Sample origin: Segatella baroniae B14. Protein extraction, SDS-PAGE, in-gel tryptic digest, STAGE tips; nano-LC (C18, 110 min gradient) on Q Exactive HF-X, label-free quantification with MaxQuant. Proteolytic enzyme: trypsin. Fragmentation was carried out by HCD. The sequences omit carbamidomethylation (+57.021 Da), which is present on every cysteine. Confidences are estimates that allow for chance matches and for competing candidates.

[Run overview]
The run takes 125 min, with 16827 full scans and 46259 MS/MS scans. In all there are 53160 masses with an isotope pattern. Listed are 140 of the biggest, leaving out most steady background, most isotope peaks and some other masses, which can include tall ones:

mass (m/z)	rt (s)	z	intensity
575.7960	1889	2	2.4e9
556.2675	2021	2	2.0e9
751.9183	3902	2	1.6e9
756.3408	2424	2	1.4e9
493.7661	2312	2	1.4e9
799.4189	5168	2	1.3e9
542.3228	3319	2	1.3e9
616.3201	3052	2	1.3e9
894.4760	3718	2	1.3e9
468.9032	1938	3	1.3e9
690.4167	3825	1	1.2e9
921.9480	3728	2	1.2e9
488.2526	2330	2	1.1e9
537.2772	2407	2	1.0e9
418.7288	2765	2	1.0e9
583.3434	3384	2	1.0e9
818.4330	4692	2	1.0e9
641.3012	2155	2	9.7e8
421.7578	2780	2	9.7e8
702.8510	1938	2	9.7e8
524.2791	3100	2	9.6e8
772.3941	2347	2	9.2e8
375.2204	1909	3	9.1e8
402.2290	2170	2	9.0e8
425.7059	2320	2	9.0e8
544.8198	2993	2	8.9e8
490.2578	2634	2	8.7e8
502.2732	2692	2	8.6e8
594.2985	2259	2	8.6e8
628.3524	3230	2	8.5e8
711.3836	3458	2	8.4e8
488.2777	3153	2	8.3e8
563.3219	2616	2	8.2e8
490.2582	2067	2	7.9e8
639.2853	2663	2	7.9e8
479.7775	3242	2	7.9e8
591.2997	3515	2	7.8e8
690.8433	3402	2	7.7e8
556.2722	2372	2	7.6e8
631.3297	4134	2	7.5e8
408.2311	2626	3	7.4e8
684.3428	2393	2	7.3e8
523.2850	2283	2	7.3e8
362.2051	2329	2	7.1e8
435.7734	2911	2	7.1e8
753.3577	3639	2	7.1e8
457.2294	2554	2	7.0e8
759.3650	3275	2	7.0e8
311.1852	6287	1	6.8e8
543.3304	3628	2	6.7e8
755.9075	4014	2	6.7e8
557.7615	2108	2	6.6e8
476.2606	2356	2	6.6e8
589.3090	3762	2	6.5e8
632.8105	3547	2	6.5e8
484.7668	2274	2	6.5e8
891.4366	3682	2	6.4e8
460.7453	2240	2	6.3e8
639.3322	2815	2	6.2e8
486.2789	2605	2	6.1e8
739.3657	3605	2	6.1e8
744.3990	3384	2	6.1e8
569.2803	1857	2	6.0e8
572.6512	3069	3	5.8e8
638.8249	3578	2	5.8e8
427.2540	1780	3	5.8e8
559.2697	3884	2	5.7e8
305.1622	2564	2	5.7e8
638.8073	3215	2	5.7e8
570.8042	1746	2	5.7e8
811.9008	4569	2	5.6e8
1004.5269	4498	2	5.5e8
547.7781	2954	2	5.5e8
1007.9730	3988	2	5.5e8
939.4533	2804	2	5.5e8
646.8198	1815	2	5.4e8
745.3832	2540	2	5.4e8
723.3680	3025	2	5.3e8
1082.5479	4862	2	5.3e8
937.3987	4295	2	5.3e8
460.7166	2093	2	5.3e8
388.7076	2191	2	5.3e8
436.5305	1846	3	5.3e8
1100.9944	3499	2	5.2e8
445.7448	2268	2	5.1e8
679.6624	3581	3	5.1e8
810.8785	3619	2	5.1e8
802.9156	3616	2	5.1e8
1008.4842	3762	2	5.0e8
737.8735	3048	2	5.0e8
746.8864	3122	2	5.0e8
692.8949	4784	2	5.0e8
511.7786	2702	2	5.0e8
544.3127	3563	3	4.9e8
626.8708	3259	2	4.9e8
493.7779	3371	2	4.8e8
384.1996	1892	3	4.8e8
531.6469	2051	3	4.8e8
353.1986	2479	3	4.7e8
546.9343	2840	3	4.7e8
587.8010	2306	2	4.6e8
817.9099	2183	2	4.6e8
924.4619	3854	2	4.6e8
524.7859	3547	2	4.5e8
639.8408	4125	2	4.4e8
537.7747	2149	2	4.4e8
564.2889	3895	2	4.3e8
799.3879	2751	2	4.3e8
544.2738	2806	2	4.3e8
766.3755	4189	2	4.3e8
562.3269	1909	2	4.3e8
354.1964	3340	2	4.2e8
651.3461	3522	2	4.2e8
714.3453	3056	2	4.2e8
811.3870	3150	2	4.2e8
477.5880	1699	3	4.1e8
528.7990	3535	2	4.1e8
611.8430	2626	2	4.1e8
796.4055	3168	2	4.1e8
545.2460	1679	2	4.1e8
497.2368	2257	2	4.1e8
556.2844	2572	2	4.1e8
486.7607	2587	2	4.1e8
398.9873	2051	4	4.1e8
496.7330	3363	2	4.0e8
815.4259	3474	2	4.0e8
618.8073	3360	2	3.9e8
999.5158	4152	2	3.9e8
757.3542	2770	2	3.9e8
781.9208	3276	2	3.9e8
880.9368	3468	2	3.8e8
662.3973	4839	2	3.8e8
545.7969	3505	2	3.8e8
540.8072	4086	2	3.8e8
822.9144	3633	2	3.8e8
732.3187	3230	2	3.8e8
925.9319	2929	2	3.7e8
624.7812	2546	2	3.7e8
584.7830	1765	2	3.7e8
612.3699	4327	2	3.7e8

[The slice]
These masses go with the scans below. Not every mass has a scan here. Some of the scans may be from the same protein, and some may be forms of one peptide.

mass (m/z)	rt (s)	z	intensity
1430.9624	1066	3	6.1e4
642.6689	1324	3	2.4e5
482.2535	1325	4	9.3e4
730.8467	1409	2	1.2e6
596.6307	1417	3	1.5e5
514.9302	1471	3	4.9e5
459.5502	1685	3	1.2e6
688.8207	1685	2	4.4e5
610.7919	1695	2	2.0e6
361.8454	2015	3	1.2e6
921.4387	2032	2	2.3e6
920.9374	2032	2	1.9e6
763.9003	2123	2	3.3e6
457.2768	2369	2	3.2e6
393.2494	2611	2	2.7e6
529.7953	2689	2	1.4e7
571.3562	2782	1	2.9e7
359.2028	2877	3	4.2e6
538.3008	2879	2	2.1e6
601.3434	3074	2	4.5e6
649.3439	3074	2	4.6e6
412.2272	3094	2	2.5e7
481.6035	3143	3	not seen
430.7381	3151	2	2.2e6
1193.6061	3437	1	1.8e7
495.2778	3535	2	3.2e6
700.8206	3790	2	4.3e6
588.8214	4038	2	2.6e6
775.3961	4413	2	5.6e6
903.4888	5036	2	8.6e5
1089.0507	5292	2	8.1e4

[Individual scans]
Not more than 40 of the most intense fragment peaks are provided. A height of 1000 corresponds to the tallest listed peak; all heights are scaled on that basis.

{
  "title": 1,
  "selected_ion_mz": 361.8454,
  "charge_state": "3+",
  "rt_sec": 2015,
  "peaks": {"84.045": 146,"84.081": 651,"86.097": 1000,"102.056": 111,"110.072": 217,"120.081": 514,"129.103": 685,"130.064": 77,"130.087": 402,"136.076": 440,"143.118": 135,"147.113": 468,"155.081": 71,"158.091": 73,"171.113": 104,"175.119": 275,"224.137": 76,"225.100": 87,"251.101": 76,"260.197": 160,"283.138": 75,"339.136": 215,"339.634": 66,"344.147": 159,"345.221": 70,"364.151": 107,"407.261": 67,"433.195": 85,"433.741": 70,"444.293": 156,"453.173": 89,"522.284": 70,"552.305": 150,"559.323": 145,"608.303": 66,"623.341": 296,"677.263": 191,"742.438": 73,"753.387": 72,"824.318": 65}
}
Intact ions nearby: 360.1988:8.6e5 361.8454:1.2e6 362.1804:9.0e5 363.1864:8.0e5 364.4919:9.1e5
Top candidate: SHHAEDFLK, very strong
Protein: Translation initiation factor IF-2 (infB, D8DXH9, Segatella baroniae)
Peak assignments:
m/z 147.113: y1
m/z 260.197: y2
m/z 407.261: y3
m/z 225.100: b2
m/z 433.195: b4
m/z 677.263: b6
m/z 339.136: b6 2+
m/z 129.103: y1-H2O
m/z 130.087: y1-NH3
m/z 344.147: b3-H2O
m/z 453.173: int(HAED)
m/z 84.045: imm(E-H2O)
m/z 84.081: imm(K-NH3)
m/z 86.097: imm(L/I)
m/z 102.056: imm(E)
m/z 110.072: imm(H)
m/z 120.081: imm(F)

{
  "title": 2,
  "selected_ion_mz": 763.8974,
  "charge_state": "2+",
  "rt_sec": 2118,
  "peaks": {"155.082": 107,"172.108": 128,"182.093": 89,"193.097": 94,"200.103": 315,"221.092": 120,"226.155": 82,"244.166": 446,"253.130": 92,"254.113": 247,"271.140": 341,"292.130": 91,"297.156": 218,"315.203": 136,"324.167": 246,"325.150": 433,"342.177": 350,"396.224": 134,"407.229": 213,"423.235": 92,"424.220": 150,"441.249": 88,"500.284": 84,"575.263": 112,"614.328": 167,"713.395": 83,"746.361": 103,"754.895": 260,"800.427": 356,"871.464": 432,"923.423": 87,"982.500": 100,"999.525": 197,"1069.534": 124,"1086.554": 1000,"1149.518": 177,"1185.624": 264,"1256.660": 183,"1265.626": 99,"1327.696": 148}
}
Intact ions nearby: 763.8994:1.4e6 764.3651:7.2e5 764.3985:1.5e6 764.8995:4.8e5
Top candidate: QAAAVSQASVNNAAPK, very strong
Protein: Translation initiation factor IF-2 (infB, D8DXH9, Segatella baroniae)
Peak assignments:
m/z 244.166: y2
m/z 315.203: y3
m/z 500.284: y5
m/z 614.328: y6
m/z 713.395: y7
m/z 800.427: y8
m/z 871.464: y9
m/z 999.525: y10
m/z 1086.554: y11
m/z 1185.624: y12
m/z 1256.660: y13
m/z 1327.696: y14
m/z 200.103: b2
m/z 271.140: b3
m/z 342.177: b4
m/z 441.249: b5
m/z 226.155: y2-H2O
m/z 982.500: y10-NH3
m/z 1069.534: y11-NH3
m/z 182.093: b2-H2O
m/z 253.130: b3-H2O
m/z 254.113: b3-NH3
m/z 324.167: b4-H2O
m/z 325.150: b4-NH3
m/z 423.235: b5-H2O
m/z 424.220: b5-NH3
m/z 1265.626: b14-H2O
m/z 172.108: a2
m/z 754.895: p-H2O 2+

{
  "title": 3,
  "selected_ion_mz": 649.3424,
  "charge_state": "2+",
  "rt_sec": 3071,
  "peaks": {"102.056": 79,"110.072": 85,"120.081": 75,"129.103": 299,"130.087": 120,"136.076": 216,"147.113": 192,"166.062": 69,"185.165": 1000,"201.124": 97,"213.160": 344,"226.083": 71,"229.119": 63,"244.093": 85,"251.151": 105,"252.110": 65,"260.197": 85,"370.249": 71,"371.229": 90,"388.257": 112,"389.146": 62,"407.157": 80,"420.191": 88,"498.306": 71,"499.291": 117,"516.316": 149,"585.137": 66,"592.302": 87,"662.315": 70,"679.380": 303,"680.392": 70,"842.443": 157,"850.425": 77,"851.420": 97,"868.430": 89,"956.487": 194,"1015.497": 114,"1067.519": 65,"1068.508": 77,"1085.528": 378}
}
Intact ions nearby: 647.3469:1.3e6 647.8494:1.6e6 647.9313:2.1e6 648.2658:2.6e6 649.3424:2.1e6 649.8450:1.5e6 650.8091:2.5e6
Top candidate: LVENYYQQIK, very strong
Protein: TIGR00255 family protein (PBR_1450, D8DTG6, Segatella baroniae)
Peak assignments:
m/z 147.113: y1
m/z 260.197: y2
m/z 388.257: y3
m/z 516.316: y4
m/z 679.380: y5
m/z 842.443: y6
m/z 956.487: y7
m/z 1085.528: y8
m/z 213.160: b2
m/z 129.103: y1-H2O
m/z 130.087: y1-NH3
m/z 370.249: y3-H2O
m/z 371.229: y3-NH3
m/z 498.306: y4-H2O
m/z 499.291: y4-NH3
m/z 1067.519: y8-H2O
m/z 1068.508: y8-NH3
m/z 185.165: a2
m/z 201.124: int(VE-CO)
m/z 226.083: int(EN-H2O)
m/z 229.119: int(VE)
m/z 244.093: int(EN)
m/z 389.146: int(ENY-H2O)
m/z 407.157: int(ENY)
m/z 420.191: int(YQQ)
m/z 102.056: imm(E)
m/z 136.076: imm(Y)

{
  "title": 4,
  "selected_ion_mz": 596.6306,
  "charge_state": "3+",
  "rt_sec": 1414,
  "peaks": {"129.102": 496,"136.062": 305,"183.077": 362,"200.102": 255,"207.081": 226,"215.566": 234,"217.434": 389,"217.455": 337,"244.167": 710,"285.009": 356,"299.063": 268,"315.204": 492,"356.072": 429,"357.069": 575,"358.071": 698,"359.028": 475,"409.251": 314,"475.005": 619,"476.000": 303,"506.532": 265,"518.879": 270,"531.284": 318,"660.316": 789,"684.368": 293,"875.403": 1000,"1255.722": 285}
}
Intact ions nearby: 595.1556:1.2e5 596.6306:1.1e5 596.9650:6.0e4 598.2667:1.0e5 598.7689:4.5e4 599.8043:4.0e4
Top candidate: AQKVEQTQSQESEAPK, strong
Protein: Translation initiation factor IF-2 (infB, D8DXH9, Segatella baroniae)
Peak assignments:
m/z 244.167: y2
m/z 315.204: y3
m/z 531.284: y5
m/z 660.316: y6
m/z 875.403: y8
m/z 200.102: b2
m/z 684.368: b6
m/z 129.102: y1-H2O
m/z 183.077: b2-NH3
m/z 409.251: b4-H2O

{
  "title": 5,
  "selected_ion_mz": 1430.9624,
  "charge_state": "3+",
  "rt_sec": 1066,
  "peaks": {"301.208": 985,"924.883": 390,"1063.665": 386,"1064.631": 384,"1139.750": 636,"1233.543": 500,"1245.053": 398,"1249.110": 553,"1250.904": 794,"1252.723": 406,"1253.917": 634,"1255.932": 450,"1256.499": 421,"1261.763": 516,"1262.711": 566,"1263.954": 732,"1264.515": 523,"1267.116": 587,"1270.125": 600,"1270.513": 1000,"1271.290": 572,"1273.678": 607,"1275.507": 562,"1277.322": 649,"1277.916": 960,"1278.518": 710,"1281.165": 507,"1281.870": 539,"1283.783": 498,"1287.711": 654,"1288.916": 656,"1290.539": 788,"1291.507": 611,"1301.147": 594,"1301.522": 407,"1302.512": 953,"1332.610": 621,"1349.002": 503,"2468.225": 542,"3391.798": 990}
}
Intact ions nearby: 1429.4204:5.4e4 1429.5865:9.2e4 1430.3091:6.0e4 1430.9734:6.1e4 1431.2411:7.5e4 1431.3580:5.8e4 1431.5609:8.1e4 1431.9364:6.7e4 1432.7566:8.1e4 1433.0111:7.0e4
Top candidate: unknown

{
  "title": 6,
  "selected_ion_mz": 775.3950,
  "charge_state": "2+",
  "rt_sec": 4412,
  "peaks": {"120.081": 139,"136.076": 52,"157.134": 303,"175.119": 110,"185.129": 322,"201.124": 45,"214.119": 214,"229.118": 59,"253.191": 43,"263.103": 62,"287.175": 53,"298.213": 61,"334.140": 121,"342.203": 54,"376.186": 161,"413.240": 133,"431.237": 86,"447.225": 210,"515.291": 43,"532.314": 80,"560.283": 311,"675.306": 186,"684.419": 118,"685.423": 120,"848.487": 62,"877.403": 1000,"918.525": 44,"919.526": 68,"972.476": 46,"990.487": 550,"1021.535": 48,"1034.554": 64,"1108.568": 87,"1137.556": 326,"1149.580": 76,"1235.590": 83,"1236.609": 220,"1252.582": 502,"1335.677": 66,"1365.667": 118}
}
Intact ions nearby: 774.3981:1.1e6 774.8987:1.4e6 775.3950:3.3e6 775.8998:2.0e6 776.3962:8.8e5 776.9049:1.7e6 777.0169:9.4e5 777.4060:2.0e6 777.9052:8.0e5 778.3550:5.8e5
Top candidate: ALIDFLTTDEQQR, very strong
Protein: Conserved domain protein (PBR_0880, D8DW19, Segatella baroniae)
Peak assignments:
m/z 175.119: y1
m/z 431.237: y3
m/z 560.283: y4
m/z 675.306: y5
m/z 877.403: y7
m/z 990.487: y8
m/z 1137.556: y9
m/z 1252.582: y10
m/z 1365.667: y11
m/z 185.129: b2
m/z 298.213: b3
m/z 413.240: b4
m/z 972.476: y8-H2O
m/z 157.134: a2
m/z 201.124: int(ID-CO)
m/z 229.118: int(ID)
m/z 263.103: int(DF)
m/z 342.203: int(LID)
m/z 376.186: int(IDF)
m/z 120.081: imm(F)

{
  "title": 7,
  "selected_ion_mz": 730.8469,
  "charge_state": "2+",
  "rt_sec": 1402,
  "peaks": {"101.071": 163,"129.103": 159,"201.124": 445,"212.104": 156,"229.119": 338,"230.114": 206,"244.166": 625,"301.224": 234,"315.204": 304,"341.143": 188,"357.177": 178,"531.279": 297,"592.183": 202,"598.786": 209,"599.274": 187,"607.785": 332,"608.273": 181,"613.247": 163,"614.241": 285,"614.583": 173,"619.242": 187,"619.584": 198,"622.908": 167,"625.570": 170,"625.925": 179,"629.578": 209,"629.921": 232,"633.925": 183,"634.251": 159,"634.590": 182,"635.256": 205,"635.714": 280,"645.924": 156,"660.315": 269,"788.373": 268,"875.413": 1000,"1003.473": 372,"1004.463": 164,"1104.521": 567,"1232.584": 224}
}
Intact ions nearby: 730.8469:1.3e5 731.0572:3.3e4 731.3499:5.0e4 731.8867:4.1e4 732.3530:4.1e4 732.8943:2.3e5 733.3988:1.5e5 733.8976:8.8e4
Compared with scan 4, the neutral mass is about 327.19 Da lighter. Recurring here: scan 4's y2, y3, y5, y6 and y8. Moved by the same mass: that scan's b6 to 357.177 (b3 here).
Top candidate: VEQTQSQESEAPK, very strong
Protein: Translation initiation factor IF-2 (infB, D8DXH9, Segatella baroniae)
Peak assignments:
m/z 244.166: y2
m/z 315.204: y3
m/z 531.279: y5
m/z 660.315: y6
m/z 788.373: y7
m/z 875.413: y8
m/z 1003.473: y9
m/z 1104.521: y10
m/z 1232.584: y11
m/z 229.119: b2
m/z 357.177: b3
m/z 129.103: y1-H2O
m/z 607.785: y11-H2O 2+
m/z 608.273: y11-NH3 2+
m/z 201.124: a2
m/z 212.104: int(QT-H2O)
m/z 230.114: int(QT)
m/z 101.071: imm(Q)

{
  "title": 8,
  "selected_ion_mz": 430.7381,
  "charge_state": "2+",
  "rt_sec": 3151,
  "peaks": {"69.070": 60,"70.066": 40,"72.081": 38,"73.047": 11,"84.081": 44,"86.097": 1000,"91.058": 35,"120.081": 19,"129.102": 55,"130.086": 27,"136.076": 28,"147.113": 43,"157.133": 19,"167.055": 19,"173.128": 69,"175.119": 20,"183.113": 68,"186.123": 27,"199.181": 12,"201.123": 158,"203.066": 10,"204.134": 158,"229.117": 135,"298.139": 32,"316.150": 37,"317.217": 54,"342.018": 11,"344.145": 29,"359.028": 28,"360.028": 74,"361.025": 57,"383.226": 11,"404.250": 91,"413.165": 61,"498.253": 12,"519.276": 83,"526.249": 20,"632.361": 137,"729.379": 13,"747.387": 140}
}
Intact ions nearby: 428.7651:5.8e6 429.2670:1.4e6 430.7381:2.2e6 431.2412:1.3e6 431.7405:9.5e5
Top candidate: IDLDSIGK, very strong
Protein: Translation initiation factor IF-2 (infB, D8DXH9, Segatella baroniae)
Peak assignments:
m/z 147.113: y1
m/z 204.134: y2
m/z 317.217: y3
m/z 404.250: y4
m/z 519.276: y5
m/z 632.361: y6
m/z 747.387: y7
m/z 229.117: b2
m/z 129.102: y1-H2O
m/z 130.086: y1-NH3
m/z 186.123: y2-H2O
m/z 729.379: y7-H2O
m/z 526.249: b5-H2O
m/z 201.123: a2
m/z 203.066: int(DS)
m/z 298.139: int(LDS-H2O)
m/z 316.150: int(LDS)
m/z 344.145: int(DLD)
m/z 84.081: imm(K-NH3)
m/z 86.097: imm(L/I)

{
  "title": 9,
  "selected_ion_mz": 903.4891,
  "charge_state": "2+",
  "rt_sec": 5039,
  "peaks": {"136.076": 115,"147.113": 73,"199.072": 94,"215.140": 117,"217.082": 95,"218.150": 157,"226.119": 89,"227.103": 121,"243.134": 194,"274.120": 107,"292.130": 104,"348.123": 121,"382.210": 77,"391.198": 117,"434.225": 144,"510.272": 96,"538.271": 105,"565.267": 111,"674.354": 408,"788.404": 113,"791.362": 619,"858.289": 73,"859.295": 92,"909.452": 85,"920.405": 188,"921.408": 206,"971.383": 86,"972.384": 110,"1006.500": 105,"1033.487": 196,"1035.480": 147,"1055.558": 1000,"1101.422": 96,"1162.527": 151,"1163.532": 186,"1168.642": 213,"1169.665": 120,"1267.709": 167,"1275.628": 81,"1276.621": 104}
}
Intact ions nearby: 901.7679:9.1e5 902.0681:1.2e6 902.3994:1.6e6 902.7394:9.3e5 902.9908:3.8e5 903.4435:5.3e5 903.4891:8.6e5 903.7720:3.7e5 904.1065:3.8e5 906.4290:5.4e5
Top candidate: FGSFVVLPGINPGMLEK with an M+1 precursor, strong
Protein: Protein translocase subunit SecY (secY, D8E041, Segatella baroniae)
Peak assignments:
m/z 147.113: y1
m/z 674.354: y6
m/z 788.404: y7
m/z 1055.558: y10
m/z 1168.642: y11
m/z 1267.709: y12
m/z 292.130: b3
m/z 538.271: b5
m/z 274.120: b3-H2O
m/z 510.272: a5
m/z 382.210: int(PGIN)
m/z 391.198: int(GSFV)

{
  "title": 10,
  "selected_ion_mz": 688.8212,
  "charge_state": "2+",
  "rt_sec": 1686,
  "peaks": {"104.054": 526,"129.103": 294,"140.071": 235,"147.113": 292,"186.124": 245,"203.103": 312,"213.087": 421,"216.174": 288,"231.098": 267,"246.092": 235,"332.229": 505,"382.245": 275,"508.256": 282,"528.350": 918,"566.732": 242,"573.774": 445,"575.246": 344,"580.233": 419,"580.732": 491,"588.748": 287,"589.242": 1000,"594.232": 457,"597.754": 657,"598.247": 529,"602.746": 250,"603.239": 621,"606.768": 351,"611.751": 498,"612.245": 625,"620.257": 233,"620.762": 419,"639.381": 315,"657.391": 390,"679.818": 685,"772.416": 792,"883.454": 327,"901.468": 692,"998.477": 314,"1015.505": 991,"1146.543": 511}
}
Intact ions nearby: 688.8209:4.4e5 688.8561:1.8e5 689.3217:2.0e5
Top candidate: ETMNEDEPVGKK, very strong
Protein: TIGR00255 family protein (PBR_1450, D8DTG6, Segatella baroniae)
Peak assignments:
m/z 147.113: y1
m/z 332.229: y3
m/z 528.350: y5
m/z 657.391: y6
m/z 772.416: y7
m/z 901.468: y8
m/z 1015.505: y9
m/z 508.256: y9 2+
m/z 1146.543: y10
m/z 573.774: y10 2+
m/z 231.098: b2
m/z 129.103: y1-H2O
m/z 639.381: y6-H2O
m/z 883.454: y8-H2O
m/z 998.477: y9-NH3
m/z 213.087: b2-H2O
m/z 606.768: b11-H2O 2+
m/z 203.103: a2
m/z 679.818: p-H2O 2+
m/z 186.124: int(GK)
m/z 246.092: int(MN)
m/z 382.245: int(PVGK)
m/z 104.054: imm(M)

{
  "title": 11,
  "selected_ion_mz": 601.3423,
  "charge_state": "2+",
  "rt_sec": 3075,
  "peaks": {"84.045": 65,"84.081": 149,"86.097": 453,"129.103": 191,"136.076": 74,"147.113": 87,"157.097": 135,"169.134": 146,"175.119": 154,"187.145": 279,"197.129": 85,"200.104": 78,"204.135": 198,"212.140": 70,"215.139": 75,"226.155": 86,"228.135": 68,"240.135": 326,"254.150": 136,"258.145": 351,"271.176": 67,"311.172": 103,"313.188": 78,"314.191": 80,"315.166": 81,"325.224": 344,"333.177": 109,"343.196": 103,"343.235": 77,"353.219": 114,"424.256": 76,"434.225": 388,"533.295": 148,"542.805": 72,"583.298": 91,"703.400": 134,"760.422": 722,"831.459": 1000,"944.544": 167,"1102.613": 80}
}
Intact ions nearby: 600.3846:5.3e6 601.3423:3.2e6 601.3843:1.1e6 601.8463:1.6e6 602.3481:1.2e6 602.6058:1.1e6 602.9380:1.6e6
Top candidate: VGTIAGGLVTEGK, very strong
Protein: Translation initiation factor IF-2 (infB, D8DXH9, Segatella baroniae)
Peak assignments:
m/z 147.113: y1
m/z 204.135: y2
m/z 333.177: y3
m/z 434.225: y4
m/z 533.295: y5
m/z 703.400: y7
m/z 760.422: y8
m/z 831.459: y9
m/z 944.544: y10
m/z 1102.613: y12
m/z 157.097: b2
m/z 258.145: b3
m/z 315.166: y3-H2O
m/z 343.196: y7-H2O 2+
m/z 542.805: y12-H2O 2+
m/z 240.135: b3-H2O
m/z 353.219: b4-H2O
m/z 424.256: b5-H2O
m/z 129.103: a2
m/z 187.145: int(TI-CO)
m/z 197.129: int(TI-H2O)
m/z 215.139: int(TI)
m/z 228.135: int(GGL)
m/z 84.045: imm(E-H2O)
m/z 84.081: imm(K-NH3)
m/z 86.097: imm(L/I)

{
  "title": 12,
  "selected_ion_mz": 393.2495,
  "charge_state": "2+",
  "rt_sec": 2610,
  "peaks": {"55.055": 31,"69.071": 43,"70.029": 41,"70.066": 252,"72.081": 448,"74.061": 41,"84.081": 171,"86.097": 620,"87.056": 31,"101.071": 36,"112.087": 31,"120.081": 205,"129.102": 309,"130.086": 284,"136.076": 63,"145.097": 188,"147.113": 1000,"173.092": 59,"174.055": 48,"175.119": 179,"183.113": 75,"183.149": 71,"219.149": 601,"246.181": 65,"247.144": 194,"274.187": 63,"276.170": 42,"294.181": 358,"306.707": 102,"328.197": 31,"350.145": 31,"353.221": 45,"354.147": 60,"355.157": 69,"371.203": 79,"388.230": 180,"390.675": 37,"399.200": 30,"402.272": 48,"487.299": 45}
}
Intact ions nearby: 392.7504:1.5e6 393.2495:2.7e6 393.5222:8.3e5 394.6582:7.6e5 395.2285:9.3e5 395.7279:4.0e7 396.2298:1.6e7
Top candidate: TAPIAALK with an M+1 precursor, very weak
Protein: Translation initiation factor IF-2 (infB, D8DXH9, Segatella baroniae), if the peptide is right
Peak assignments:
m/z 147.113: y1
m/z 402.272: y4
m/z 306.707: y6 2+
m/z 173.092: b2
m/z 129.102: y1-H2O
m/z 130.086: y1-NH3
m/z 74.061: a1
m/z 145.097: a2
m/z 353.221: int(APIA)
m/z 70.066: imm(P)
m/z 84.081: imm(K-NH3)
m/z 86.097: imm(L/I)

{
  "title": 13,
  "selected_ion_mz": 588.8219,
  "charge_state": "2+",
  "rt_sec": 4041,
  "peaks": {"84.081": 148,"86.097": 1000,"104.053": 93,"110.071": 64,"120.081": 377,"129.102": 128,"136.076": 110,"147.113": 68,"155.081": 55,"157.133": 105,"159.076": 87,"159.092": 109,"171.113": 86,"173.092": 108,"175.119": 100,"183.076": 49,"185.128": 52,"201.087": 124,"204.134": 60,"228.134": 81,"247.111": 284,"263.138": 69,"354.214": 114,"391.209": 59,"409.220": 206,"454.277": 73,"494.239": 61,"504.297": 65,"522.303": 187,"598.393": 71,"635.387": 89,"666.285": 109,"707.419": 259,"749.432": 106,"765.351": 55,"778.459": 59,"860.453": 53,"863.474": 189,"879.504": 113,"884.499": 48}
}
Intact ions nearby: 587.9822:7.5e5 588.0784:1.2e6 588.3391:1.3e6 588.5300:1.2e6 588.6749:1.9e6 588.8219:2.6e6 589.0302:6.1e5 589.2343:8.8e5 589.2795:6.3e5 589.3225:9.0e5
Top candidate: EAINNLISFR, very strong
Protein: TIGR00255 family protein (PBR_1450, D8DTG6, Segatella baroniae)
Peak assignments:
m/z 175.119: y1
m/z 409.220: y3
m/z 522.303: y4
m/z 635.387: y5
m/z 749.432: y6
m/z 863.474: y7
m/z 201.087: b2
m/z 391.209: y3-H2O
m/z 504.297: y4-H2O
m/z 183.076: b2-H2O
m/z 173.092: a2
m/z 157.133: int(AI-CO)
m/z 185.128: int(AI)
m/z 228.134: int(IN)
m/z 86.097: imm(L/I)
m/z 120.081: imm(F)
Likely interfering peptide: LGIATSELVTAPGVHLGK [z=3] - y1 147.113, b2 171.113, y2 204.134, y4 454.277, y7 707.419, y8 778.459, y9 879.504

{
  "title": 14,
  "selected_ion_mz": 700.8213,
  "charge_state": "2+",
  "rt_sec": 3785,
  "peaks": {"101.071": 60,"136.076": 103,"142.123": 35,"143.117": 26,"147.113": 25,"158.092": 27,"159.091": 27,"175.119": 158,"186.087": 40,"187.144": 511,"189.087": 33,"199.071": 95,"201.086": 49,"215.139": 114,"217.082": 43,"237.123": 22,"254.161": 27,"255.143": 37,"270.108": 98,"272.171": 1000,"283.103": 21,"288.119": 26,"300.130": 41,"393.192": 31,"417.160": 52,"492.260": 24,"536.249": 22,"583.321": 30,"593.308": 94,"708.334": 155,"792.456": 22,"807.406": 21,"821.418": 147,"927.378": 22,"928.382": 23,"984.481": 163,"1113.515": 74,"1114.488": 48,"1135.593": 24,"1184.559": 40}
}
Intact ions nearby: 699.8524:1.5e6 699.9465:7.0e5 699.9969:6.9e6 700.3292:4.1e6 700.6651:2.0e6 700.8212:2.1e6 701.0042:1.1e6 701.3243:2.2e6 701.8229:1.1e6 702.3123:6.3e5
Top candidate: DTAEYIDTVMSR, very strong
Protein: Protein translocase subunit SecY (secY, D8E041, Segatella baroniae)
Peak assignments:
m/z 175.119: y1
m/z 393.192: y3
m/z 492.260: y4
m/z 593.308: y5
m/z 708.334: y6
m/z 821.418: y7
m/z 984.481: y8
m/z 1113.515: y9
m/z 1184.559: y10
m/z 217.082: b2
m/z 288.119: b3
m/z 417.160: b4
m/z 158.092: y1-NH3
m/z 199.071: b2-H2O
m/z 270.108: b3-H2O
m/z 189.087: a2
m/z 136.076: imm(Y)

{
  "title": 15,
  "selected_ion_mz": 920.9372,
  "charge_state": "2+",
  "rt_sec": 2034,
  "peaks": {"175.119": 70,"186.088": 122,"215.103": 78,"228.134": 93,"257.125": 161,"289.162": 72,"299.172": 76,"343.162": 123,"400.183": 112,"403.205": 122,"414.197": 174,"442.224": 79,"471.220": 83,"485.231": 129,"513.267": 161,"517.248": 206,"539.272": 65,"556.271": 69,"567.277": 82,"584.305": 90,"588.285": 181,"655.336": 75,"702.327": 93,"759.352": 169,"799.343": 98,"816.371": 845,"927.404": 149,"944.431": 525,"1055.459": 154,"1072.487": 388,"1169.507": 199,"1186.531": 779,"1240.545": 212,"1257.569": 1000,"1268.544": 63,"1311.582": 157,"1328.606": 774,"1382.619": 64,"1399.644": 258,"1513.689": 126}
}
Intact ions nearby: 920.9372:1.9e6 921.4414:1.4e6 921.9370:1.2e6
Top candidate: VDINAAANQQGGNANNNR, very strong
Protein: Translation initiation factor IF-2 (infB, D8DXH9, Segatella baroniae)
Peak assignments:
m/z 175.119: y1
m/z 289.162: y2
m/z 403.205: y3
m/z 517.248: y4
m/z 588.285: y5
m/z 702.327: y6
m/z 759.352: y7
m/z 816.371: y8
m/z 944.431: y9
m/z 1072.487: y10
m/z 1186.531: y11
m/z 1257.569: y12
m/z 1328.606: y13
m/z 1399.644: y14
m/z 1513.689: y15
m/z 215.103: b2
m/z 513.267: b5
m/z 584.305: b6
m/z 655.336: b7
m/z 799.343: y8-NH3
m/z 927.404: y9-NH3
m/z 1055.459: y10-NH3
m/z 1169.507: y11-NH3
m/z 1240.545: y12-NH3
m/z 1311.582: y13-NH3
m/z 1382.619: y14-NH3
m/z 567.277: b6-NH3
m/z 186.088: int(NA)
m/z 228.134: int(IN)
m/z 257.125: int(QQ)
m/z 299.172: int(INA)
m/z 343.162: int(DIN)
m/z 414.197: int(DINA)

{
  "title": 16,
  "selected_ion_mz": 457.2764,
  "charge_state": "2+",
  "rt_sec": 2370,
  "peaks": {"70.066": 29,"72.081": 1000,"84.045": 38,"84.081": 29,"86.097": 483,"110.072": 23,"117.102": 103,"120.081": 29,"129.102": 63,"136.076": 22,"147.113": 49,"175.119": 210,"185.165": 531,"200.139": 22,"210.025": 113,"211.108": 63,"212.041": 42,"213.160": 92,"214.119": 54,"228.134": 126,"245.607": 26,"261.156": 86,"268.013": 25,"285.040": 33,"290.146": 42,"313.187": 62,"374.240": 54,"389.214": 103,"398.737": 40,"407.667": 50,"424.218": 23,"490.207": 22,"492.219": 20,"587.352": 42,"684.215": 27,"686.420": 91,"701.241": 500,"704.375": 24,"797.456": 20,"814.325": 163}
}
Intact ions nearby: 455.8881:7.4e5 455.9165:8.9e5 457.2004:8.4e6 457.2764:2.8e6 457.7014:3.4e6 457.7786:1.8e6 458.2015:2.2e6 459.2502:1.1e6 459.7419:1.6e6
Top candidate: VQVNVINK, very strong
Protein: Translation initiation factor IF-2 (infB, D8DXH9, Segatella baroniae)
Peak assignments:
m/z 147.113: y1
m/z 261.156: y2
m/z 374.240: y3
m/z 587.352: y5
m/z 686.420: y6
m/z 228.134: b2
m/z 129.102: y1-H2O
m/z 797.456: y7-NH3
m/z 211.108: b2-NH3
m/z 424.218: b4-NH3
m/z 200.139: a2
m/z 185.165: int(VI-CO)
m/z 213.160: int(VI)
m/z 214.119: int(VN)
m/z 313.187: int(VNV)
m/z 72.081: imm(V)
m/z 84.045: imm(Q-NH3)
m/z 84.081: imm(K-NH3)
m/z 86.097: imm(L/I)

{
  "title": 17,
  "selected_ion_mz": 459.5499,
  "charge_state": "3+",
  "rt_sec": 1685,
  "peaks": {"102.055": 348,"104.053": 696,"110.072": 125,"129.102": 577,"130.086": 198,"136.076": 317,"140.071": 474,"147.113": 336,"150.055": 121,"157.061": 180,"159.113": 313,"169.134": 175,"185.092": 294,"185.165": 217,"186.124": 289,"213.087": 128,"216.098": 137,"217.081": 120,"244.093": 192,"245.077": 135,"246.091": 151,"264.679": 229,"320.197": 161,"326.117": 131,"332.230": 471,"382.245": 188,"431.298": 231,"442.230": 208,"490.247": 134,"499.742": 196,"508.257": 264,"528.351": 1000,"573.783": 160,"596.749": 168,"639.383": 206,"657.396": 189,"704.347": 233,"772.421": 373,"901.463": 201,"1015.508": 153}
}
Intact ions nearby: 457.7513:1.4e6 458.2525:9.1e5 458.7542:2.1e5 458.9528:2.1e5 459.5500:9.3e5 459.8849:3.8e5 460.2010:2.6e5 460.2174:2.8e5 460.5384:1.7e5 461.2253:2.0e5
Same neutral mass as scan 10, at another charge and at about the same time. Recurring here: that scan's y3, y5, y6, y7, y8, y9, y9 2+ and y10 2+.
Top candidate: ETMNEDEPVGKK, very strong
Protein: TIGR00255 family protein (PBR_1450, D8DTG6, Segatella baroniae)
Peak assignments:
m/z 147.113: y1
m/z 332.230: y3
m/z 431.298: y4
m/z 528.351: y5
m/z 264.679: y5 2+
m/z 657.396: y6
m/z 772.421: y7
m/z 901.463: y8
m/z 1015.508: y9
m/z 508.257: y9 2+
m/z 573.783: y10 2+
m/z 129.102: y1-H2O
m/z 130.086: y1-NH3
m/z 639.383: y6-H2O
m/z 320.197: y6-H2O 2+
m/z 442.230: y8-H2O 2+
m/z 499.742: y9-NH3 2+
m/z 213.087: b2-H2O
m/z 102.055: a1
m/z 186.124: int(GK)
m/z 216.098: int(NE-CO)
m/z 217.081: int(ED-CO)
m/z 244.093: int(NE)
m/z 245.077: int(ED)
m/z 246.091: int(MN)
m/z 382.245: int(PVGK)
m/z 104.053: imm(M)

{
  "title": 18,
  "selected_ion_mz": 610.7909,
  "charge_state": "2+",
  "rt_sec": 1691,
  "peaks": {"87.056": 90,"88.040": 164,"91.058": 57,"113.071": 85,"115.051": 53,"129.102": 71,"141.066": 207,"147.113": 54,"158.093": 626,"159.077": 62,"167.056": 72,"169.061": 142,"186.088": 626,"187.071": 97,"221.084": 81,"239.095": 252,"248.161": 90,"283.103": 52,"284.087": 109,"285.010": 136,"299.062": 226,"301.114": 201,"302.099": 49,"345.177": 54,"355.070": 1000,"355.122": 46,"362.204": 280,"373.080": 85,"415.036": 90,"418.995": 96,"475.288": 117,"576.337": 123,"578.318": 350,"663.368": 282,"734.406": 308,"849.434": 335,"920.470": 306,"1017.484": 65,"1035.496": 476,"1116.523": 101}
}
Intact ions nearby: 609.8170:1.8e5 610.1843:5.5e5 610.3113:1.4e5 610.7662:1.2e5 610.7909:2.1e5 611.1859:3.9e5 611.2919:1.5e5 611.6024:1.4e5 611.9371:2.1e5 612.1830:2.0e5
Top candidate: NADADASTINTK, very strong
Protein: TIGR00255 family protein (PBR_1450, D8DTG6, Segatella baroniae)
Peak assignments:
m/z 147.113: y1
m/z 248.161: y2
m/z 362.204: y3
m/z 475.288: y4
m/z 576.337: y5
m/z 663.368: y6
m/z 734.406: y7
m/z 849.434: y8
m/z 920.470: y9
m/z 1035.496: y10
m/z 186.088: b2
m/z 301.114: b3
m/z 129.102: y1-H2O
m/z 345.177: y3-NH3
m/z 1017.484: y10-H2O
m/z 169.061: b2-NH3
m/z 283.103: b3-H2O
m/z 284.087: b3-NH3
m/z 355.122: b4-NH3
m/z 87.056: a1
m/z 158.093: a2
m/z 141.066: int(AS-H2O)
m/z 159.077: int(AS)
m/z 187.071: int(AD)
m/z 302.099: int(DAD)
m/z 88.040: imm(D)

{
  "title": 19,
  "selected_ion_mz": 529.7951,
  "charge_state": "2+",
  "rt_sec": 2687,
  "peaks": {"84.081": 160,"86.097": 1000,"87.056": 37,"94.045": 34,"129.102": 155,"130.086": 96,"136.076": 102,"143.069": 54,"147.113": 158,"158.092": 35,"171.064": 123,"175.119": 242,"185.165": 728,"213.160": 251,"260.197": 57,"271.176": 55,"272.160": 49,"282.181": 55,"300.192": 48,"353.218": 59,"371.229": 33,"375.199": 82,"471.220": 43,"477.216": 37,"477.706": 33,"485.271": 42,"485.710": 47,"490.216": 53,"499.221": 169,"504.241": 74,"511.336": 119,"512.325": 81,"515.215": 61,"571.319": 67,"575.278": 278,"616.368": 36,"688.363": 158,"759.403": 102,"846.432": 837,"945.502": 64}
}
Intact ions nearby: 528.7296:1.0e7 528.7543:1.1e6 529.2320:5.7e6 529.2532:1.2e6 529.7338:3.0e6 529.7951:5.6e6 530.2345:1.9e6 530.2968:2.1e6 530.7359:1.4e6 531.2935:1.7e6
Top candidate: IVSAIAEAER, very strong
Protein: Conserved domain protein (PBR_0880, D8DW19, Segatella baroniae)
Peak assignments:
m/z 175.119: y1
m/z 375.199: y3
m/z 504.241: y4
m/z 575.278: y5
m/z 688.363: y6
m/z 759.403: y7
m/z 846.432: y8
m/z 945.502: y9
m/z 213.160: b2
m/z 300.192: b3
m/z 371.229: b4
m/z 158.092: y1-NH3
m/z 282.181: b3-H2O
m/z 353.218: b4-H2O
m/z 185.165: a2
m/z 272.160: int(SAI)
m/z 86.097: imm(L/I)

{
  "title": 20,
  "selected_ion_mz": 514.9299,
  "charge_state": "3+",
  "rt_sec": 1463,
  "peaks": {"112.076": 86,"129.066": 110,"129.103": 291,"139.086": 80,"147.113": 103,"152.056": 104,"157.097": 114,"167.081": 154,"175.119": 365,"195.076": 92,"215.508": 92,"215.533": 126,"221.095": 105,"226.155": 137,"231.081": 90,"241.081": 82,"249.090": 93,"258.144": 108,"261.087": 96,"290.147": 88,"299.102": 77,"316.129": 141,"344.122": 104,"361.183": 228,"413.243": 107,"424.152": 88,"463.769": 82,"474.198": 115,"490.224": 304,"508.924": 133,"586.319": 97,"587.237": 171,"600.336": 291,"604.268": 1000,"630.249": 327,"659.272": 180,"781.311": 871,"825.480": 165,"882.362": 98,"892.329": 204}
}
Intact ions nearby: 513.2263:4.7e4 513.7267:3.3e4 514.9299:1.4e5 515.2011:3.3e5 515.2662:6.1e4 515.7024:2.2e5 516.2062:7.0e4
Top candidate: QENSASTPKPVEQK, strong
Protein: Translation initiation factor IF-2 (infB, D8DXH9, Segatella baroniae)
Peak assignments:
m/z 147.113: y1
m/z 600.336: y5
m/z 825.480: y7
m/z 413.243: y7 2+
m/z 463.769: y8 2+
m/z 586.319: y11 2+
m/z 129.103: y1-H2O
m/z 258.144: y2-NH3
m/z 241.081: b2-NH3
m/z 508.924: p-H2O 3+

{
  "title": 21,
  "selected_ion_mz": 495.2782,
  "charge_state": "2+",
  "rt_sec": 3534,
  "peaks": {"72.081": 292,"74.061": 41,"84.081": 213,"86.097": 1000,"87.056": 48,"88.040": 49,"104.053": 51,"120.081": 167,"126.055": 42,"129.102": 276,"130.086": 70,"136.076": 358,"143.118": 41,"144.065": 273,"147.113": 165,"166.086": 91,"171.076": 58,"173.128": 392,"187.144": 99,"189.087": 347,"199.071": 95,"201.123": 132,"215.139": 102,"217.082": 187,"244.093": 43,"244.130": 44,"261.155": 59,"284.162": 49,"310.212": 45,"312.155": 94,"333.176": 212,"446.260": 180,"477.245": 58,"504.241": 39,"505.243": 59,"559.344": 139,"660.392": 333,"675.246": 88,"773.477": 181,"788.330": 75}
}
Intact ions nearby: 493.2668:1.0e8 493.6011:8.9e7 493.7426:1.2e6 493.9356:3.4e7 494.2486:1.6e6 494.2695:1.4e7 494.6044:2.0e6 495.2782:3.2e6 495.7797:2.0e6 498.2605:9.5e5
Top candidate: DTLTLLGEK, very strong
Protein: Conserved domain protein (PBR_0880, D8DW19, Segatella baroniae)
Peak assignments:
m/z 147.113: y1
m/z 333.176: y3
m/z 446.260: y4
m/z 559.344: y5
m/z 660.392: y6
m/z 773.477: y7
m/z 217.082: b2
m/z 129.102: y1-H2O
m/z 130.086: y1-NH3
m/z 199.071: b2-H2O
m/z 312.155: b3-H2O
m/z 88.040: a1
m/z 189.087: a2
m/z 187.144: int(TL-CO)
m/z 215.139: int(TL)
m/z 74.061: imm(T)
m/z 84.081: imm(K-NH3)
m/z 86.097: imm(L/I)

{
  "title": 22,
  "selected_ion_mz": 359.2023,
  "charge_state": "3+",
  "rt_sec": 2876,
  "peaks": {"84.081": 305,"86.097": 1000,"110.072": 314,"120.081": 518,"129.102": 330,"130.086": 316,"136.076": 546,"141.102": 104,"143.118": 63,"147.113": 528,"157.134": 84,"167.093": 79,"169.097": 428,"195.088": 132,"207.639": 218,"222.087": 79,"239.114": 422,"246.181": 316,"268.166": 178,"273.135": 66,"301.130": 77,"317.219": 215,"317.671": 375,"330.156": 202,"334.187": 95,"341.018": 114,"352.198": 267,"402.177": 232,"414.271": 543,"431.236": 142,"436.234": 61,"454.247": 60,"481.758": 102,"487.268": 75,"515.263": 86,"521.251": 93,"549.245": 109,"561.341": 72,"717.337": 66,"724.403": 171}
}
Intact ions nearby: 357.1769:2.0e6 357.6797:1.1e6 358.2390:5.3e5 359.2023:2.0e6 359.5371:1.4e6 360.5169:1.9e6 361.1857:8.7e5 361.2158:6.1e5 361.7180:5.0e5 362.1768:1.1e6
Top candidate: LTHYFPAVK, very strong
Protein: Conserved domain protein (PBR_0880, D8DW19, Segatella baroniae)
Peak assignments:
m/z 147.113: y1
m/z 246.181: y2
m/z 317.219: y3
m/z 414.271: y4
m/z 207.639: y4 2+
m/z 561.341: y5
m/z 724.403: y6
m/z 431.236: y7 2+
m/z 481.758: y8 2+
m/z 352.198: b3
m/z 515.263: b4
m/z 129.102: y1-H2O
m/z 130.086: y1-NH3
m/z 334.187: b3-H2O
m/z 487.268: a4
m/z 141.102: int(PA-CO)
m/z 169.097: int(PA)
m/z 239.114: int(TH)
m/z 268.166: int(PAV)
m/z 273.135: int(HY-CO)
m/z 301.130: int(HY)
m/z 402.177: int(THY)
m/z 549.245: int(THYF)
m/z 84.081: imm(K-NH3)
m/z 86.097: imm(L/I)
m/z 110.072: imm(H)
m/z 120.081: imm(F)
m/z 136.076: imm(Y)

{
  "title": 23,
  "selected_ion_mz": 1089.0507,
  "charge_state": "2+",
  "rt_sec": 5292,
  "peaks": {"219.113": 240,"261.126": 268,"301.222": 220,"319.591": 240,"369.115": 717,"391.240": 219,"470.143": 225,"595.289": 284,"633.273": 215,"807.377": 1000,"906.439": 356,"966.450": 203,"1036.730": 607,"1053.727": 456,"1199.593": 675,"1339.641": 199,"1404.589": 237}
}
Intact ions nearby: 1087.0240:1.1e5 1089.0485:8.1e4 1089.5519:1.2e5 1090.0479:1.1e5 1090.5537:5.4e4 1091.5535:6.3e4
Top candidate: FAILGDQGINELVPDDFWK, weak
Protein: Conserved domain protein (PBR_0880, D8DW19, Segatella baroniae), if the peptide is right
Peak assignments:
m/z 595.289: y4
m/z 807.377: y6
m/z 906.439: y7
m/z 219.113: b2

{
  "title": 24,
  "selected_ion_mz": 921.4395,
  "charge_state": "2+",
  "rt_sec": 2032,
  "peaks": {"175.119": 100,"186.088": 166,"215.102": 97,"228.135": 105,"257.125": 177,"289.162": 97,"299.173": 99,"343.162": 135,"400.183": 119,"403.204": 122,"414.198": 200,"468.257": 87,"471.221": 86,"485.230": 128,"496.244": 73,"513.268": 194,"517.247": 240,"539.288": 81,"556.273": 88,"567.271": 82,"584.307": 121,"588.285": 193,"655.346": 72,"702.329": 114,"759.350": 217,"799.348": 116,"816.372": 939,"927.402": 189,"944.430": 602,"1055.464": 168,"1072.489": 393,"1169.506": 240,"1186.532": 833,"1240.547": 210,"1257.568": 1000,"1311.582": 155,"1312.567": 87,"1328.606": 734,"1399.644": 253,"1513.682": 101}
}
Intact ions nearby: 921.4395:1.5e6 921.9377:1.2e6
Top candidate: VDINAAANQQGGNANNNR with an M+1 precursor, very strong
Protein: Translation initiation factor IF-2 (infB, D8DXH9, Segatella baroniae)
Peak assignments:
m/z 175.119: y1
m/z 289.162: y2
m/z 403.204: y3
m/z 517.247: y4
m/z 588.285: y5
m/z 702.329: y6
m/z 759.350: y7
m/z 816.372: y8
m/z 944.430: y9
m/z 1072.489: y10
m/z 1186.532: y11
m/z 1257.568: y12
m/z 1328.606: y13
m/z 1399.644: y14
m/z 1513.682: y15
m/z 215.102: b2
m/z 513.268: b5
m/z 584.307: b6
m/z 655.346: b7
m/z 799.348: y8-NH3
m/z 927.402: y9-NH3
m/z 1055.464: y10-NH3
m/z 1169.506: y11-NH3
m/z 1240.547: y12-NH3
m/z 1311.582: y13-NH3
m/z 496.244: b5-NH3
m/z 186.088: int(NA)
m/z 228.135: int(IN)
m/z 257.125: int(QQ)
m/z 299.173: int(INA)
m/z 343.162: int(DIN)
m/z 414.198: int(DINA)

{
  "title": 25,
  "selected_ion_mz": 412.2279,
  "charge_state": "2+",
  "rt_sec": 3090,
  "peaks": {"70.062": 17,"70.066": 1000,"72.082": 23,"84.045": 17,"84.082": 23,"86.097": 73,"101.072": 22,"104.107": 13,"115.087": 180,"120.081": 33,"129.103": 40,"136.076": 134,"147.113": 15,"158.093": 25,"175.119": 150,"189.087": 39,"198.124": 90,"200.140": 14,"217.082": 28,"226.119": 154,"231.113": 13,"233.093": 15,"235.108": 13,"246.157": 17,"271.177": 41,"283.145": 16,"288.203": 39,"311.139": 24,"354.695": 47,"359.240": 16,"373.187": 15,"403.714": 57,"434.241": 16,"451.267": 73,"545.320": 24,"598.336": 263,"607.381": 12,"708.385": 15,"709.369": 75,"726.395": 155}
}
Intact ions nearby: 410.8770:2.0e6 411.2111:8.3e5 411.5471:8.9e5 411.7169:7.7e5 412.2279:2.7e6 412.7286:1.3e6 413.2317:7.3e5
Top candidate: no confident match

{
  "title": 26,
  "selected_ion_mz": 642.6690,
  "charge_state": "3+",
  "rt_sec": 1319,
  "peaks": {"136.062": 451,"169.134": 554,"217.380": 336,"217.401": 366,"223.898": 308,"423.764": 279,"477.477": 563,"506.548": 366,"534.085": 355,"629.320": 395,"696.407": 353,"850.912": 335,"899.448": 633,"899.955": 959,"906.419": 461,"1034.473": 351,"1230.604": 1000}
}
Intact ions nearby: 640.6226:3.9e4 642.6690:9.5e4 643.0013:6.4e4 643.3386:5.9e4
Top candidate: KPVENKPVQASNQTEEK, strong
Protein: Translation initiation factor IF-2 (infB, D8DXH9, Segatella baroniae)
Peak assignments:
m/z 906.419: y8
m/z 1034.473: y9
m/z 1230.604: y11
m/z 850.912: y15 2+
m/z 899.448: y16 2+
m/z 696.407: b6
m/z 899.955: y16 2+ M+1

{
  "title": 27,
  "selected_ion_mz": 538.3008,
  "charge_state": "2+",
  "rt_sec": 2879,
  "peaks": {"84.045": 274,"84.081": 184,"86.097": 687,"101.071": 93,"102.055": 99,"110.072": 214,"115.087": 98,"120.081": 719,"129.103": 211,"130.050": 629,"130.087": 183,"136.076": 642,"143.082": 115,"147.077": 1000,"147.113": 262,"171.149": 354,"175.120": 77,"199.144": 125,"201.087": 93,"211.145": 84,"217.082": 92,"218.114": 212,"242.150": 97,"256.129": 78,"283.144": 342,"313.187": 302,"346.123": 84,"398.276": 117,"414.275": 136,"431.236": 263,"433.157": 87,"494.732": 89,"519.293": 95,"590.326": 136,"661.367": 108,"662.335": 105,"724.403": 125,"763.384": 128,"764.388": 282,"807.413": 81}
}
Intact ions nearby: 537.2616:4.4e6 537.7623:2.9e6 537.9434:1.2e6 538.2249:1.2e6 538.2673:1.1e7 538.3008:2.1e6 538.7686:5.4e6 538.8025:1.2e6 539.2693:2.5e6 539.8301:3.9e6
The same neutral mass as scan 22, at another charge and at about the same time. The peaks in common include that scan's y1, y4, y6 and y7 2+.
Top candidate: LTHYFPAVK, very strong
Protein: Conserved domain protein (PBR_0880, D8DW19, Segatella baroniae)
Peak assignments:
m/z 147.113: y1
m/z 414.275: y4
m/z 724.403: y6
m/z 431.236: y7 2+
m/z 662.335: b5
m/z 129.103: y1-H2O
m/z 130.087: y1-NH3
m/z 84.081: imm(K-NH3)
m/z 86.097: imm(L/I)
m/z 110.072: imm(H)
m/z 120.081: imm(F)
m/z 136.076: imm(Y)

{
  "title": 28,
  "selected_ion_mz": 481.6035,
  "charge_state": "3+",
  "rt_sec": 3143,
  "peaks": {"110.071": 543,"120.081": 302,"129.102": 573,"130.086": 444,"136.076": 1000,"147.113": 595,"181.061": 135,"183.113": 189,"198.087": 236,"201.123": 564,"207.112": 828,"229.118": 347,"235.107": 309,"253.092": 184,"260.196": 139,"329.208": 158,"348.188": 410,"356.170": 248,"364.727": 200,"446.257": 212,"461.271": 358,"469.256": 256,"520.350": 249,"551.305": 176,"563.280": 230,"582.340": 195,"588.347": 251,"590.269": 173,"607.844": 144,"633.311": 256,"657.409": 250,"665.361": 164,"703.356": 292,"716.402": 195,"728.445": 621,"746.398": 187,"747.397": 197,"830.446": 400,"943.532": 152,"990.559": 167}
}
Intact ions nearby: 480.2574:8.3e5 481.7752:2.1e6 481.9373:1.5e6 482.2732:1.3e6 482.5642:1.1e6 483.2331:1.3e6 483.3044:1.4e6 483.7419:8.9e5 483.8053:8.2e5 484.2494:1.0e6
Top candidate: IDLSALNQSTRPK, very strong
Protein: Translation initiation factor IF-2 (infB, D8DXH9, Segatella baroniae)
Peak assignments:
m/z 147.113: y1
m/z 588.347: y5
m/z 716.402: y6
m/z 830.446: y7
m/z 943.532: y8
m/z 551.305: y10 2+
m/z 607.844: y11 2+
m/z 665.361: y12 2+
m/z 229.118: b2
m/z 129.102: y1-H2O
m/z 130.086: y1-NH3
m/z 201.123: a2
Likely interfering peptide: AYAHFLLK [z=2] - b2 235.107, y2 260.196, y4 520.350, b5 590.269, y5 657.409, b6 703.356, y6 728.445

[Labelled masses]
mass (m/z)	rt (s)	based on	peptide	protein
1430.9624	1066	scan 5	unassigned	-
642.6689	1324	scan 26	KPVENKPVQASNQTEEK	infB
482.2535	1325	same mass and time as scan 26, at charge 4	KPVENKPVQASNQTEEK	infB
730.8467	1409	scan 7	VEQTQSQESEAPK	infB
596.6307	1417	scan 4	AQKVEQTQSQESEAPK	infB
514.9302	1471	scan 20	QENSASTPKPVEQK	infB
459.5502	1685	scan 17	ETMNEDEPVGKK	TIGR00255 family protein (D8DTG6)
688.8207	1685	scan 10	ETMNEDEPVGKK	TIGR00255 family protein (D8DTG6)
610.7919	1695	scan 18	NADADASTINTK	TIGR00255 family protein (D8DTG6)
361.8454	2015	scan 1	SHHAEDFLK	infB
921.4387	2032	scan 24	VDINAAANQQGGNANNNR with an M+1 precursor	infB
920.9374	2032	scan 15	VDINAAANQQGGNANNNR	infB
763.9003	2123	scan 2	QAAAVSQASVNNAAPK	infB
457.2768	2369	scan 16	VQVNVINK	infB
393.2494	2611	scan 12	TAPIAALK with an M+1 precursor (only a guess)	infB, if the peptide is right
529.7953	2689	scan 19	IVSAIAEAER	Conserved domain protein (D8DW19)
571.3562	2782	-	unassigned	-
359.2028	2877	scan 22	LTHYFPAVK	Conserved domain protein (D8DW19)
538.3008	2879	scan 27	LTHYFPAVK	Conserved domain protein (D8DW19)
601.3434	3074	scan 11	VGTIAGGLVTEGK	infB
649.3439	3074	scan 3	LVENYYQQIK	TIGR00255 family protein (D8DTG6)
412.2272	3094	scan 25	unassigned	-
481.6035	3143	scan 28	IDLSALNQSTRPK	infB
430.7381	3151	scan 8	IDLDSIGK	infB
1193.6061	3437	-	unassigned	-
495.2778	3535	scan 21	DTLTLLGEK	Conserved domain protein (D8DW19)
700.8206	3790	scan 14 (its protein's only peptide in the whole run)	DTAEYIDTVMSR	secY (rests on one peptide)
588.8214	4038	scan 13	EAINNLISFR	TIGR00255 family protein (D8DTG6)
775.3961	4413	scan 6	ALIDFLTTDEQQR	Conserved domain protein (D8DW19)
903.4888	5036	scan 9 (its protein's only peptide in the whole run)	FGSFVVLPGINPGMLEK with an M+1 precursor	secY (rests on one peptide)
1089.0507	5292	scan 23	FAILGDQGINELVPDDFWK (uncertain)	Conserved domain protein (D8DW19), if the peptide is right

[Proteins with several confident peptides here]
- Scans 1, 2, 4, 7, 8, 11, 15, 16, 20, 24, 26 and 28: 11 peptides of Translation initiation factor IF-2 (infB, D8DXH9, Segatella baroniae). These scans cover residues 81-89, 103-110, 128-143, 155-170, 184-197, 205-221, 244-256, 289-306, 797-804 and 890-902 of its 970 residues. Scan 12 may belong here too.
- Scans 3, 10, 13, 17 and 18: 4 peptides of TIGR00255 family protein (PBR_1450, D8DTG6, Segatella baroniae). These scans cover residues 71-92, 139-148 and 234-245 of its 291 residues.
- Scans 6, 19, 21, 22 and 27: 4 peptides of Conserved domain protein (PBR_0880, D8DW19, Segatella baroniae). These scans cover residues 2-24, 94-102 and 123-131 of its 145 residues. Scan 23 may belong here too.
- Scans 9 and 14: 2 peptides of Protein translocase subunit SecY (secY, D8E041, Segatella baroniae). These scans cover residues 33-49 and 357-368 of its 445 residues.